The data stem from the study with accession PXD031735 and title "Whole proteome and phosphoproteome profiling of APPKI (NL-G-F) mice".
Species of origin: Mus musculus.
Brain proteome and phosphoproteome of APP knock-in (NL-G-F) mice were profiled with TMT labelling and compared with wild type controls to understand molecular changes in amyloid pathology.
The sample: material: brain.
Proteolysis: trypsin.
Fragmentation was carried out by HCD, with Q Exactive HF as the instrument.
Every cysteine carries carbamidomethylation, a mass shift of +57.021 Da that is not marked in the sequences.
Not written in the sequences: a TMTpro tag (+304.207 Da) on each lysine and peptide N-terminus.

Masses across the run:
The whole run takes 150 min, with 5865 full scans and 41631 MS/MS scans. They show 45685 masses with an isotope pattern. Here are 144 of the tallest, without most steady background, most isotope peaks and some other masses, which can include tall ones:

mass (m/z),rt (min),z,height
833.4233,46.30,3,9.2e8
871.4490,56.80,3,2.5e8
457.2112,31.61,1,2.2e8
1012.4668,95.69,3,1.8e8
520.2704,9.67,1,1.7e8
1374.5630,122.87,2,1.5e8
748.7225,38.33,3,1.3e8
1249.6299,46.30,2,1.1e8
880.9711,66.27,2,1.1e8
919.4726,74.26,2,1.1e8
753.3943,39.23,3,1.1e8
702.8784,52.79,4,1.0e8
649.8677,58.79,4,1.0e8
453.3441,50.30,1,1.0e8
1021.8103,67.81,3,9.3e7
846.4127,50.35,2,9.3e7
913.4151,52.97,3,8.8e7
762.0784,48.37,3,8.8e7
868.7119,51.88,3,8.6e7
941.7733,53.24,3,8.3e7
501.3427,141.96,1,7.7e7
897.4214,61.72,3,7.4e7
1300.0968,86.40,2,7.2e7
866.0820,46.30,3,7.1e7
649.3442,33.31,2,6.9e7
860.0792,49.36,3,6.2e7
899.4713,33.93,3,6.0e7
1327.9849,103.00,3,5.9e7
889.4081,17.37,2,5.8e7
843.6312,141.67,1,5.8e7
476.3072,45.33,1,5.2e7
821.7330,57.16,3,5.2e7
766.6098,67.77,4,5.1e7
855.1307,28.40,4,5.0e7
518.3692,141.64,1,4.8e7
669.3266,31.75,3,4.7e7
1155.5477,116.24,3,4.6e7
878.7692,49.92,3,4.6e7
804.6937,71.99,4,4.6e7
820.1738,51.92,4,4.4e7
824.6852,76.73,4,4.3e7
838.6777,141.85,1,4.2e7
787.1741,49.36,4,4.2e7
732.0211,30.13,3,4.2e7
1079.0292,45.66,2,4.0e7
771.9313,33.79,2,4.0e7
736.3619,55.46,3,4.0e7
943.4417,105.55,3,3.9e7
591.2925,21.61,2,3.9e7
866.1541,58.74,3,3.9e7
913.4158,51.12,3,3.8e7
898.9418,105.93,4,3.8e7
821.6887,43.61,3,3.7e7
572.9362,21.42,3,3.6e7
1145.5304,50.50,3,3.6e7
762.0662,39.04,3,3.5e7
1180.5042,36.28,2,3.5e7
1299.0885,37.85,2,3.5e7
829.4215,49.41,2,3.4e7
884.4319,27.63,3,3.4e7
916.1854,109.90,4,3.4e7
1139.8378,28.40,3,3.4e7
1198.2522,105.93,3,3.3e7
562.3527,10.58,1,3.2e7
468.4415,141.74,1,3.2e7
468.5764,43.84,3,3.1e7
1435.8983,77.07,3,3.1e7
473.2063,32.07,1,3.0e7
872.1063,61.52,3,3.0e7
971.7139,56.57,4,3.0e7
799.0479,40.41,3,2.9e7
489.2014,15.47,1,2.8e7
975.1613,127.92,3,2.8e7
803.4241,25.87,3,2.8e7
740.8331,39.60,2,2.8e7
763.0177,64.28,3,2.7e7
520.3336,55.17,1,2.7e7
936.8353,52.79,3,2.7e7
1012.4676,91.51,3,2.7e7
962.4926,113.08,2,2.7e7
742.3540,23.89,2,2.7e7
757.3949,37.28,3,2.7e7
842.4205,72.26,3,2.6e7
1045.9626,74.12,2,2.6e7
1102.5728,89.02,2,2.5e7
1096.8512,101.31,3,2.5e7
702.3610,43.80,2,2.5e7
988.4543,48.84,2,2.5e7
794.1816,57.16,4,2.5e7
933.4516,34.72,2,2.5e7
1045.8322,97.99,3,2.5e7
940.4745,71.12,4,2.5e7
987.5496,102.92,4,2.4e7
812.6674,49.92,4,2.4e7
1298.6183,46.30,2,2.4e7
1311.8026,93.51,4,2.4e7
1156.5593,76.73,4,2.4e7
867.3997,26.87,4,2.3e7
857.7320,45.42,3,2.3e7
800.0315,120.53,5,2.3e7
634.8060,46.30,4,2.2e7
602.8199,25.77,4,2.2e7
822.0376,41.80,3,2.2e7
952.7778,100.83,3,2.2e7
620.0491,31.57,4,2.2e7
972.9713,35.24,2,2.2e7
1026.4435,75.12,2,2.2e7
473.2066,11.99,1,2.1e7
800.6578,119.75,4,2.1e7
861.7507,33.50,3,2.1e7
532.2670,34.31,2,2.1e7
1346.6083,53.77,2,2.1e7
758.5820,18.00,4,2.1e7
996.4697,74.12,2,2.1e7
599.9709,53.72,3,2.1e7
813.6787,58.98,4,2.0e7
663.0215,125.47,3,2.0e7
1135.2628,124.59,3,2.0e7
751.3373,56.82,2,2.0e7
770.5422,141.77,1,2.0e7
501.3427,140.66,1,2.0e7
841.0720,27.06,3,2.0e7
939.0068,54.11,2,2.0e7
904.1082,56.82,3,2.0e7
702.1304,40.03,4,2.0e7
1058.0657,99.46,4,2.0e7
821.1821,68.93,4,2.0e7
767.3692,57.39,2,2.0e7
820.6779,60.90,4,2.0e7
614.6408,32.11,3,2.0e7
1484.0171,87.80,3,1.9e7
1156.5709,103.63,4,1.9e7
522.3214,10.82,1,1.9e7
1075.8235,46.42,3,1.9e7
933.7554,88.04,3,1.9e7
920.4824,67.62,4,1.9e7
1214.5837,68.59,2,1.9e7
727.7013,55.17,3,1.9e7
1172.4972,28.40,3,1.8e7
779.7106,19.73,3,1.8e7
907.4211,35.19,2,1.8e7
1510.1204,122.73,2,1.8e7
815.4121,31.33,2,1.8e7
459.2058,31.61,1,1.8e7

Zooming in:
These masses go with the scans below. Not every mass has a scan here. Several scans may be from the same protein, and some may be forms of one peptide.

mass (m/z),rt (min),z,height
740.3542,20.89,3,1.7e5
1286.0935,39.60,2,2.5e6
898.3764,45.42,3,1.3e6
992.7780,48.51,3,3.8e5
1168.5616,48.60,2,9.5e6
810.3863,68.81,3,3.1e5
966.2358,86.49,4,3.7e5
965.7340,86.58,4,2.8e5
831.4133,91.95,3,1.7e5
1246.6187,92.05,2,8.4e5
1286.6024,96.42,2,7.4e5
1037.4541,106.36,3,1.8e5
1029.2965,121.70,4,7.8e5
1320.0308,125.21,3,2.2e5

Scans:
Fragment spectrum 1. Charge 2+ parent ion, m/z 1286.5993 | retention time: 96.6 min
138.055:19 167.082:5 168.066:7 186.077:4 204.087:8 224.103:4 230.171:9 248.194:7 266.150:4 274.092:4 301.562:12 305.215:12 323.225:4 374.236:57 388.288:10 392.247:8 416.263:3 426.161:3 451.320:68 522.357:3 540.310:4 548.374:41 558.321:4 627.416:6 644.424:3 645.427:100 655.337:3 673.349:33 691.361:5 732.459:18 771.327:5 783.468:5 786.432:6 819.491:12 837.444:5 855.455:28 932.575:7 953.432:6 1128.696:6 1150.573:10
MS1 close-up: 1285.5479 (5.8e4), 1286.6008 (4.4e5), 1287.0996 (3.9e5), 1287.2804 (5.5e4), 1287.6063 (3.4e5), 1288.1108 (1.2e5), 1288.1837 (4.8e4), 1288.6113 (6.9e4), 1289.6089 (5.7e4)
Call: S(ph)PSDLS(ph)PES(ph)PVLSSPPK (confidence 0.55); alternatively SPS(ph)DLS(ph)PES(ph)PVLSSPPK (confidence 0.45)
Protein: Stathmin-3 (Stmn3, O70166)
Labelled peaks (best match):
138.055 19 unknown
167.082 5 unknown
168.066 7 unknown
186.077 4 unknown
204.087 8 unknown
224.103 4 unknown
230.171 9 unknown
248.194 7 unknown
266.150 4 unknown
274.092 4 unknown
301.562 12 unknown
305.215 12 intact tag
323.225 4 unknown
374.236 57 unknown
388.288 10 unknown
392.247 8 unknown
416.263 3 unknown
426.161 3 unknown
451.320 68 y1
522.357 3 unknown
540.310 4 unknown
548.374 41 y2
558.321 4 b3-H3PO4
627.416 6 y3-H2O
644.424 3 unknown
645.427 100 y3
655.337 3 unknown
673.349 33 b4-H3PO4
691.361 5 unknown
732.459 18 y4
771.327 5 b4
783.468 5 unknown
786.432 6 b5-H3PO4
819.491 12 y5
837.444 5 unknown
855.455 28 unknown
932.575 7 y6
953.432 6 b6-H3PO4
1128.696 6 y8
1150.573 10 unknown

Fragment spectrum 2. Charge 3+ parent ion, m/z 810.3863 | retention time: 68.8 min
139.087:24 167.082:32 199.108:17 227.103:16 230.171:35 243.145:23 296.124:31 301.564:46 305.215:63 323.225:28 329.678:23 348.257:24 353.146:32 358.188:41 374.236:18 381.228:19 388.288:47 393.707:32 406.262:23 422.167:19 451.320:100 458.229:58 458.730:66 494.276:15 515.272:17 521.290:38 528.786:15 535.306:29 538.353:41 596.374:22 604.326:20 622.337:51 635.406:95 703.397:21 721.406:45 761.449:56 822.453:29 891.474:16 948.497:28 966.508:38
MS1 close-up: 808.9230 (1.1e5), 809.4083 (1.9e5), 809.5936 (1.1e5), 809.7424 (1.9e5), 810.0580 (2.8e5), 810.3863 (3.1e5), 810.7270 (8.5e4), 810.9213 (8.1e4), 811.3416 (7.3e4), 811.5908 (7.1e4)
Call: unassigned

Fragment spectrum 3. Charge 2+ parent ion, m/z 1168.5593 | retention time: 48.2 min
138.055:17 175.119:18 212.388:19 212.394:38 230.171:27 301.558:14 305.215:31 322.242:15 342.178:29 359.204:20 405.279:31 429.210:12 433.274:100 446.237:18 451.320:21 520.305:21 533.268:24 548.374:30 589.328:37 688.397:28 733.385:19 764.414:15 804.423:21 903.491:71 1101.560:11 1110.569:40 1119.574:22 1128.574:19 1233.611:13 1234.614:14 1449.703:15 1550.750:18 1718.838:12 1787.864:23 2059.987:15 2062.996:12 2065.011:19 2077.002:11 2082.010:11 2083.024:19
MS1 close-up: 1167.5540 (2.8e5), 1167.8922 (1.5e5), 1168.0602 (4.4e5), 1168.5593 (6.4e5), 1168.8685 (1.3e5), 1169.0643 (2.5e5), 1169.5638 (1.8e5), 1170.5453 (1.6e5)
Call: QSS(ph)VTSQSQDVASLSSPSR at M+1 (confidence 0.85); alternatively QSSVTS(ph)QSQDVASLSSPSR at M+1 (confidence 0.05); alternatively QSSVT(ph)SQSQDVASLSSPSR at M+1 (confidence 0.05)
Protein: Calcium-transporting ATPase (Atp2b2, S4R1C4)
Labelled peaks (best match):
138.055 17 unknown
175.119 18 y1
212.388 19 unknown
212.394 38 unknown
230.171 27 unknown
301.558 14 unknown
305.215 31 intact tag
322.242 15 unknown
342.178 29 y3-NH3
359.204 20 y3
405.279 31 a1
429.210 12 y4-NH3
433.274 100 b1
446.237 18 y4
451.320 21 unknown
520.305 21 b2
533.268 24 y5
548.374 30 unknown
589.328 37 b3-H3PO4
688.397 28 b4-H3PO4
733.385 19 y7
764.414 15 unknown
804.423 21 y8
903.491 71 y9
1101.560 11 unknown
1110.569 40 unknown
1119.574 22 unknown
1128.574 19 y11-H2O
1233.611 13 y12
1234.614 14 y12 isotope
1449.703 15 unknown
1550.750 18 unknown
1718.838 12 unknown
1787.864 23 unknown
2059.987 15 unknown
2062.996 12 unknown
2065.011 19 unknown
2077.002 11 unknown
2082.010 11 unknown
2083.024 19 unknown

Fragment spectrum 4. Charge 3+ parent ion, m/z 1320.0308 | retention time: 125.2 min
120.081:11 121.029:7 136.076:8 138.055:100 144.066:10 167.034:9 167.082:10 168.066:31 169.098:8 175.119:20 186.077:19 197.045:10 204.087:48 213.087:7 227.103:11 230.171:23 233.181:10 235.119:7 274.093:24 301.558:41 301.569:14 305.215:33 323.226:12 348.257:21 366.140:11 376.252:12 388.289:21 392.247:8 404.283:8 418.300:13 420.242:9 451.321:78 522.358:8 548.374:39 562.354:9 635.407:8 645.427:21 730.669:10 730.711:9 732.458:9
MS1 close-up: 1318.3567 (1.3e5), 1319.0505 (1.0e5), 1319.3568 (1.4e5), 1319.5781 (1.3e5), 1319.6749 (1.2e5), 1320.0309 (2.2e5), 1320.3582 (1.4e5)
Call: no peptide assigned

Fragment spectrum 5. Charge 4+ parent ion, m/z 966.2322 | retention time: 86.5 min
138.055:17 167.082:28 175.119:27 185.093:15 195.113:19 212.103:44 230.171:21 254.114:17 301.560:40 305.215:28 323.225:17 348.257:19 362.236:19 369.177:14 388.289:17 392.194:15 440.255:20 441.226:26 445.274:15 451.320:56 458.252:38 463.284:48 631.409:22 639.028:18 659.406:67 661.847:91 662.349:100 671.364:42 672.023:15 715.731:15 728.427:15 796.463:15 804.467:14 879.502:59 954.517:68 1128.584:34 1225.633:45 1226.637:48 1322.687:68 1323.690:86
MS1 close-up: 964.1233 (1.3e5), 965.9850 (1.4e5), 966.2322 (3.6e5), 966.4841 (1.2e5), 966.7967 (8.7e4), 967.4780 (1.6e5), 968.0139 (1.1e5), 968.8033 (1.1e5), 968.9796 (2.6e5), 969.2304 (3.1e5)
Call: GTPVHT(ph)PKES(ph)PAGTPNPTPPSSPSVGGVPWR at M+2 (confidence 0.35); alternatively GTPVHT(ph)PKES(ph)PAGTPN(deam)PTPPSSPSVGGVPWR at M+1 (confidence 0.25); alternatively GTPVHT(ph)PKESPAGT(ph)PNPTPPSSPSVGGVPWR at M+2 (confidence 0.15); alternatively GTPVHT(ph)PKESPAGTPNPT(ph)PPSSPSVGGVPWR at M+2 (confidence 0.10); alternatively anything else (confidence 0.15)
Protein: Serine/threonine-protein kinase BRSK2 (Brsk2, Q69Z98)
Labelled peaks (best match):
138.055 17 unknown
167.082 28 int. PS-H2O
175.119 27 y1
185.093 15 int. PS
195.113 19 int. PP
212.103 44 int. PN
230.171 21 unknown
254.114 17 unknown
301.560 40 unknown
305.215 28 intact tag
323.225 17 unknown
348.257 19 unknown
362.236 19 b1
369.177 14 int. PPSS
388.289 17 unknown
392.194 15 unknown
440.255 20 b6-H3PO4++
441.226 26 y3-NH3
445.274 15 b2-H2O
451.320 56 unknown
458.252 38 y3
463.284 48 b2
631.409 22 a4
639.028 18 unknown
659.406 67 b4
661.847 91 y13++
662.349 100 y13++ isotope
671.364 42 y6
672.023 15 unknown
715.731 15 unknown
728.427 15 unknown
796.463 15 b5
804.467 14 unknown
879.502 59 b6-H3PO4
954.517 68 y9
1128.584 34 y11
1225.633 45 y12
1226.637 48 y12 isotope
1322.687 68 y13
1323.690 86 y13 isotope

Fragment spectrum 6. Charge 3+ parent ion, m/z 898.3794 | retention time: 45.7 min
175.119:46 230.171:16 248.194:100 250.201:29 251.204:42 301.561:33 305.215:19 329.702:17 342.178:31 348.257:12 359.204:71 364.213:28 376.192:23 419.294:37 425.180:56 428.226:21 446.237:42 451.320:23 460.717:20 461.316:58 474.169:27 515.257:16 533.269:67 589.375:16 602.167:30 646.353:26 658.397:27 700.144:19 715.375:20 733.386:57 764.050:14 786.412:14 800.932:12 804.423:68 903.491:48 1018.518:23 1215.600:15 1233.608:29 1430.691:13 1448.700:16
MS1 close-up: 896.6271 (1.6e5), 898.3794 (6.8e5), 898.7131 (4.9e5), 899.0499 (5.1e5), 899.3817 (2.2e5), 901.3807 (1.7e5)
Call: none found

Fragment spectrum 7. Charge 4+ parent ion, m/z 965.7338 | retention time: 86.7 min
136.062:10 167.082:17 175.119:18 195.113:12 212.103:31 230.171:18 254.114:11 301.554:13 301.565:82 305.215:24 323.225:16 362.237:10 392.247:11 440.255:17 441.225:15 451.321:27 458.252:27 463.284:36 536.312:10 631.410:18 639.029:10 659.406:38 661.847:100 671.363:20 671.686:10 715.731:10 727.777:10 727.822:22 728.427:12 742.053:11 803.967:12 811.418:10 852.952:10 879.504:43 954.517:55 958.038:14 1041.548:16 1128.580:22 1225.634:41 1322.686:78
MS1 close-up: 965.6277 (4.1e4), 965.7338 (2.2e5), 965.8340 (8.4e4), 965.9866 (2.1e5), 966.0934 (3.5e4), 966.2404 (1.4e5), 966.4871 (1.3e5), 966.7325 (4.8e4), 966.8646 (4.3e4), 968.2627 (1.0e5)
Call: GTPVHT(ph)PKES(ph)PAGTPNPTPPSSPSVGGVPWR (confidence 0.75); alternatively GTPVHT(ph)PKESPAGT(ph)PNPTPPSSPSVGGVPWR (confidence 0.05); alternatively anything else (confidence 0.20)
Protein: Serine/threonine-protein kinase BRSK2 (Brsk2, Q69Z98)
Labelled peaks (best match):
136.062 10 unknown
167.082 17 unknown
175.119 18 y1
195.113 12 int. PP
212.103 31 int. PN
230.171 18 unknown
254.114 11 unknown
301.554 13 unknown
301.565 82 unknown
305.215 24 intact tag
323.225 16 unknown
362.237 10 b1
392.247 11 unknown
440.255 17 b6-H3PO4++
441.225 15 y3-NH3
451.321 27 unknown
458.252 27 y3
463.284 36 b2
536.312 10 unknown
631.410 18 a4
639.029 10 unknown
659.406 38 b4
661.847 100 y13++
671.363 20 y6
671.686 10 unknown
715.731 10 unknown
727.777 10 unknown
727.822 22 unknown
728.427 12 unknown
742.053 11 unknown
803.967 12 unknown
811.418 10 unknown
852.952 10 b10-H3PO4++
879.504 43 b6-H3PO4
954.517 55 y9
958.038 14 unknown
1041.548 16 y10
1128.580 22 y11
1225.634 41 y12
1322.686 78 y13

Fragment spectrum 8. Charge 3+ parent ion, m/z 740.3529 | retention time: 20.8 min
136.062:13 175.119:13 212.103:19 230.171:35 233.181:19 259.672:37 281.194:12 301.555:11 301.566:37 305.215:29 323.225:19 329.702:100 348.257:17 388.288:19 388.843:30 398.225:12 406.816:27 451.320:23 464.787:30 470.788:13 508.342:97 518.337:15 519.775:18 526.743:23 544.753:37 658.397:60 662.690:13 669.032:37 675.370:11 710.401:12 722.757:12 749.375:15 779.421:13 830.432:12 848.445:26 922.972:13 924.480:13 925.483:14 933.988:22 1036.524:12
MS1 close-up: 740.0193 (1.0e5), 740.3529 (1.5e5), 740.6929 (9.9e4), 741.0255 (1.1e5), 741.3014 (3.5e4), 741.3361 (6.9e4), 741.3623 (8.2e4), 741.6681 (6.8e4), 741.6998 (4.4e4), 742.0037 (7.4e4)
Call: GRAS(ph)PGGVSTSS(ph)SDGK at M+1 (confidence 0.40); alternatively GRAS(ph)PGGVS(ph)TSSSDGK at M+1 (confidence 0.05); alternatively GRAS(ph)PGGVSTS(ph)SSDGK at M+1 (confidence 0.05); alternatively anything else (confidence 0.50)
Protein: Atrophin-1 (Atn1, O35126), if the peptide is right
Labelled peaks (best match):
136.062 13 unknown
175.119 13 unknown
212.103 19 int. PGG
230.171 35 unknown
233.181 19 unknown
259.672 37 b2++
281.194 12 unknown
301.555 11 unknown
301.566 37 unknown
305.215 29 intact tag
323.225 19 unknown
329.702 100 b4-H3PO4++
348.257 17 unknown
388.288 19 unknown
388.843 30 unknown
398.225 12 unknown
406.816 27 unknown
451.320 23 y1
464.787 30 unknown
470.788 13 unknown
508.342 97 y2
518.337 15 b2
519.775 18 unknown
526.743 23 unknown
544.753 37 unknown
658.397 60 b4-H3PO4
662.690 13 unknown
669.032 37 unknown
675.370 11 unknown
710.401 12 y4
722.757 12 unknown
749.375 15 unknown
779.421 13 y5-H3PO4
830.432 12 unknown
848.445 26 unknown
922.972 13 unknown
924.480 13 unknown
925.483 14 unknown
933.988 22 unknown
1036.524 12 unknown

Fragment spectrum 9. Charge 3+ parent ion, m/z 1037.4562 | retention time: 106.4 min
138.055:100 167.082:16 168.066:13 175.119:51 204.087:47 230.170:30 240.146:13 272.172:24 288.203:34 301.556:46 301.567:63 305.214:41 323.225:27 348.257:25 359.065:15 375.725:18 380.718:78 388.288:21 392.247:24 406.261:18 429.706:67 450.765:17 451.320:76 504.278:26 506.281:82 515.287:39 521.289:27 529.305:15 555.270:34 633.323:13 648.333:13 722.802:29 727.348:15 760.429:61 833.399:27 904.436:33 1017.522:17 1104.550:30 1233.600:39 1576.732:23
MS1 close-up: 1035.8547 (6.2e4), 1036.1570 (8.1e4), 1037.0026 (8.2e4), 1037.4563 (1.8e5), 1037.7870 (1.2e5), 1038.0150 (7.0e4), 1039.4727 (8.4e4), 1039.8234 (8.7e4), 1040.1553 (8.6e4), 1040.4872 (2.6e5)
Call: TDRT(ph)PAT(ph)PDDDLDESLAAEESELR (confidence 0.99)
Protein: Janus kinase and microtubule interacting protein 2 (Jakmip2, D3YXK0)
Labelled peaks:
138.055 100 unknown
167.082 16 unknown
168.066 13 unknown
175.119 51 y1
204.087 47 unknown
230.170 30 unknown
240.146 13 unknown
272.172 24 unknown
288.203 34 y2
301.556 46 unknown
301.567 63 unknown
305.214 41 intact tag
323.225 27 unknown
348.257 25 unknown
359.065 15 unknown
375.725 18 unknown
380.718 78 b4-H3PO4++
388.288 21 unknown
392.247 24 unknown
406.261 18 b1
429.706 67 b4++
450.765 17 unknown
451.320 76 unknown
504.278 26 y4
506.281 82 unknown
515.287 39 unknown
521.289 27 b2
529.305 15 unknown
555.270 34 b7-H3PO4++
633.323 13 y5
648.333 13 unknown
722.802 29 unknown
727.348 15 unknown
760.429 61 b4-H3PO4
833.399 27 y7
904.436 33 y8
1017.522 17 y9
1104.550 30 y10
1233.600 39 y11
1576.732 23 y14

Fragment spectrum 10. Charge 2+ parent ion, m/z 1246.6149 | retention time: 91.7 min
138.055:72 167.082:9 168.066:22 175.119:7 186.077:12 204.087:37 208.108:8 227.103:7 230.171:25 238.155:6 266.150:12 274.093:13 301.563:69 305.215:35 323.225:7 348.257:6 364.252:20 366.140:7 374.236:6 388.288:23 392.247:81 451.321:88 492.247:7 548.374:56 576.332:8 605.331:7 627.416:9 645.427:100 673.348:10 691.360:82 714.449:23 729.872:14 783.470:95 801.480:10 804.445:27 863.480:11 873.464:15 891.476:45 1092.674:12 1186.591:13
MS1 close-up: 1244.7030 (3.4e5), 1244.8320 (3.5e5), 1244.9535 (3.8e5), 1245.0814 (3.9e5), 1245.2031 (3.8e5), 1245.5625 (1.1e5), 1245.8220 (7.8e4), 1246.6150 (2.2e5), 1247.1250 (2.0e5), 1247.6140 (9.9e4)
Call: SPSDLSPES(ph)PVLSS(ph)PPK (confidence 0.95)
Protein: Stathmin-3 (Stmn3, O70166)
Labelled peaks:
138.055 72 unknown
167.082 9 unknown
168.066 22 unknown
175.119 7 unknown
186.077 12 unknown
204.087 37 unknown
208.108 8 unknown
227.103 7 int. PE
230.171 25 unknown
238.155 6 unknown
266.150 12 unknown
274.093 13 unknown
301.563 69 unknown
305.215 35 intact tag
323.225 7 unknown
348.257 6 unknown
364.252 20 a1
366.140 7 unknown
374.236 6 unknown
388.288 23 unknown
392.247 81 b1
451.321 88 y1
492.247 7 unknown
548.374 56 y2
576.332 8 b3
605.331 7 unknown
627.416 9 y3-H2O
645.427 100 y3
673.348 10 b4-H2O
691.360 82 b4
714.449 23 y4-H3PO4
729.872 14 unknown
783.470 95 unknown
801.480 10 y5-H3PO4
804.445 27 b5
863.480 11 a6
873.464 15 b6-H2O
891.476 45 b6
1092.674 12 unknown
1186.591 13 b9-H3PO4

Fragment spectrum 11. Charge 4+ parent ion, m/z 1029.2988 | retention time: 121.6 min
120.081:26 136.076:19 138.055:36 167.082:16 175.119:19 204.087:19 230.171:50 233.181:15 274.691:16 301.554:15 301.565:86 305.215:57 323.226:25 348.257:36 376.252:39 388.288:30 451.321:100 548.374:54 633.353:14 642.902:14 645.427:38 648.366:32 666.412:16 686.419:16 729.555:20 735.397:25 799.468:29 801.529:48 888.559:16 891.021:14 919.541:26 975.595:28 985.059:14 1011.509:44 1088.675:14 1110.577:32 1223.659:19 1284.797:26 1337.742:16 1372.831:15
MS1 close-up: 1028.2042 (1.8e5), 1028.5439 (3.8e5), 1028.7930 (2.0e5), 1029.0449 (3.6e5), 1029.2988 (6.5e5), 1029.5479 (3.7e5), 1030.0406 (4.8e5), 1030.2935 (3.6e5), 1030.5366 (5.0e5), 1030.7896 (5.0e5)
Call: ASGQSFEVILKS(ph)PSDLS(ph)PESPVLSSPPKR at M+2 (confidence 0.70); alternatively ASGQSFEVILKS(ph)PS(ph)DLSPESPVLSSPPKR at M+2 (confidence 0.25)
Protein: Stathmin-3 (Stmn3, O70166)
Labelled peaks (best match):
120.081 26 imm F
136.076 19 unknown
138.055 36 unknown
167.082 16 unknown
175.119 19 y1
204.087 19 unknown
230.171 50 unknown
233.181 15 unknown
274.691 16 unknown
301.554 15 unknown
301.565 86 unknown
305.215 57 intact tag
323.226 25 unknown
348.257 36 a1
376.252 39 b1
388.288 30 unknown
451.321 100 unknown
548.374 54 unknown
633.353 14 unknown
642.902 14 y9++
645.427 38 unknown
648.366 32 b4
666.412 16 unknown
686.419 16 y10++
729.555 20 unknown
735.397 25 b5
799.468 29 y12++
801.529 48 y4
888.559 16 y5
891.021 14 unknown
919.541 26 b12-H3PO4++
975.595 28 y6
985.059 14 unknown
1011.509 44 b7
1088.675 14 y7
1110.577 32 b8
1223.659 19 b9
1284.797 26 y9
1337.742 16 unknown
1372.831 15 unknown

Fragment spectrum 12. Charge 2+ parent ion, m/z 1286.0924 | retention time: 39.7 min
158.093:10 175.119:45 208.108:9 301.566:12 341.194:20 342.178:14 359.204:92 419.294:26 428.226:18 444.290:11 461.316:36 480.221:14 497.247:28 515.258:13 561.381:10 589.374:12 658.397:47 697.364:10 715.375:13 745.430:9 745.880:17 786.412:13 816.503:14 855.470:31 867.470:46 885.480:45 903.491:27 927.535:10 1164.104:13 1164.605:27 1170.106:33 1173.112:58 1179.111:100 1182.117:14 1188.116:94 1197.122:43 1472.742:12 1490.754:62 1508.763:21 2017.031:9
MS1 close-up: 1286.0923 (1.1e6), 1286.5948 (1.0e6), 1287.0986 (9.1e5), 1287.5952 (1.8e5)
Call: RQS(ph)SVTSQSQDVASLSS(ph)PSR (confidence 0.30); alternatively RQSS(ph)VTSQSQDVASLSS(ph)PSR (confidence 0.25); alternatively RQSSVTS(ph)QSQDVASLSS(ph)PSR (confidence 0.15); alternatively RQSSVT(ph)SQSQDVASLSS(ph)PSR (confidence 0.10); alternatively anything else (confidence 0.20)
Protein: Calcium-transporting ATPase (Atp2b2, S4R1C4)
Labelled peaks (best match):
158.093 10 y1-NH3
175.119 45 y1
208.108 9 unknown
301.566 12 unknown
341.194 20 y3-H2O
342.178 14 y3-NH3
359.204 92 y3
419.294 26 unknown
428.226 18 y4-H3PO4
444.290 11 unknown
461.316 36 b1
480.221 14 unknown
497.247 28 unknown
515.258 13 y5-H3PO4
561.381 10 a2
589.374 12 b2
658.397 47 b3-H3PO4
697.364 10 unknown
715.375 13 y7-H3PO4
745.430 9 b4-H3PO4
745.880 17 b11-H3PO4++
786.412 13 y8-H3PO4
816.503 14 unknown
855.470 31 unknown
867.470 46 unknown
885.480 45 y9-H3PO4
903.491 27 unknown
927.535 10 unknown
1164.104 13 unknown
1164.605 27 unknown
1170.106 33 unknown
1173.112 58 unknown
1179.111 100 unknown
1182.117 14 unknown
1188.116 94 unknown
1197.122 43 unknown
1472.742 12 unknown
1490.754 62 b11-H3PO4
1508.763 21 unknown
2017.031 9 unknown

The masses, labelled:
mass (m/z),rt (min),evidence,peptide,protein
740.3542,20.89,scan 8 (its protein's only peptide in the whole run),GRAS(ph)PGGVSTSS(ph)SDGK at M+1 (only a guess),"Atn1, if the peptide is right (rests on one peptide)"
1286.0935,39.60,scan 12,RQS(ph)SVTSQSQDVASLSS(ph)PSR (site uncertain),Atp2b2
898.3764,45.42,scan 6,unlabelled,-
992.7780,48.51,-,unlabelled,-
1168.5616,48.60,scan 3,QSS(ph)VTSQSQDVASLSSPSR at M+1 (site uncertain),Atp2b2
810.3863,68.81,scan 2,unlabelled,-
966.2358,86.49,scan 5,GTPVHT(ph)PKES(ph)PAGTPNPTPPSSPSVGGVPWR at M+2 (modification uncertain),Brsk2
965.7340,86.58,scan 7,GTPVHT(ph)PKES(ph)PAGTPNPTPPSSPSVGGVPWR (site uncertain),Brsk2
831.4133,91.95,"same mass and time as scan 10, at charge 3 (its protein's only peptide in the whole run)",SPSDLSPES(ph)PVLSS(ph)PPK,Stmn3 (rests on one peptide)
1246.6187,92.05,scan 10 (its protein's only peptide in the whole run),SPSDLSPES(ph)PVLSS(ph)PPK,Stmn3 (rests on one peptide)
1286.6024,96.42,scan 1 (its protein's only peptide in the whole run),S(ph)PSDLS(ph)PES(ph)PVLSSPPK (site uncertain),Stmn3 (rests on one peptide)
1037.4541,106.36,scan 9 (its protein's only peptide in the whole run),TDRT(ph)PAT(ph)PDDDLDESLAAEESELR,Jakmip2 (rests on one peptide)
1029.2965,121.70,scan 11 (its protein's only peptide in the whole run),ASGQSFEVILKS(ph)PSDLS(ph)PESPVLSSPPKR at M+2 (site uncertain),Stmn3 (rests on one peptide)
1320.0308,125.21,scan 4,unlabelled,-

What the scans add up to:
- Scans 1, 10 and 11: 2 peptides of Stathmin-3 (Stmn3, O70166). These scans cover residues 49-77 of its 180 residues.
- Scans 3 and 12: 2 peptides of Calcium-transporting ATPase (Atp2b2, S4R1C4). These scans cover residues 1114-1133 of its 1154 residues.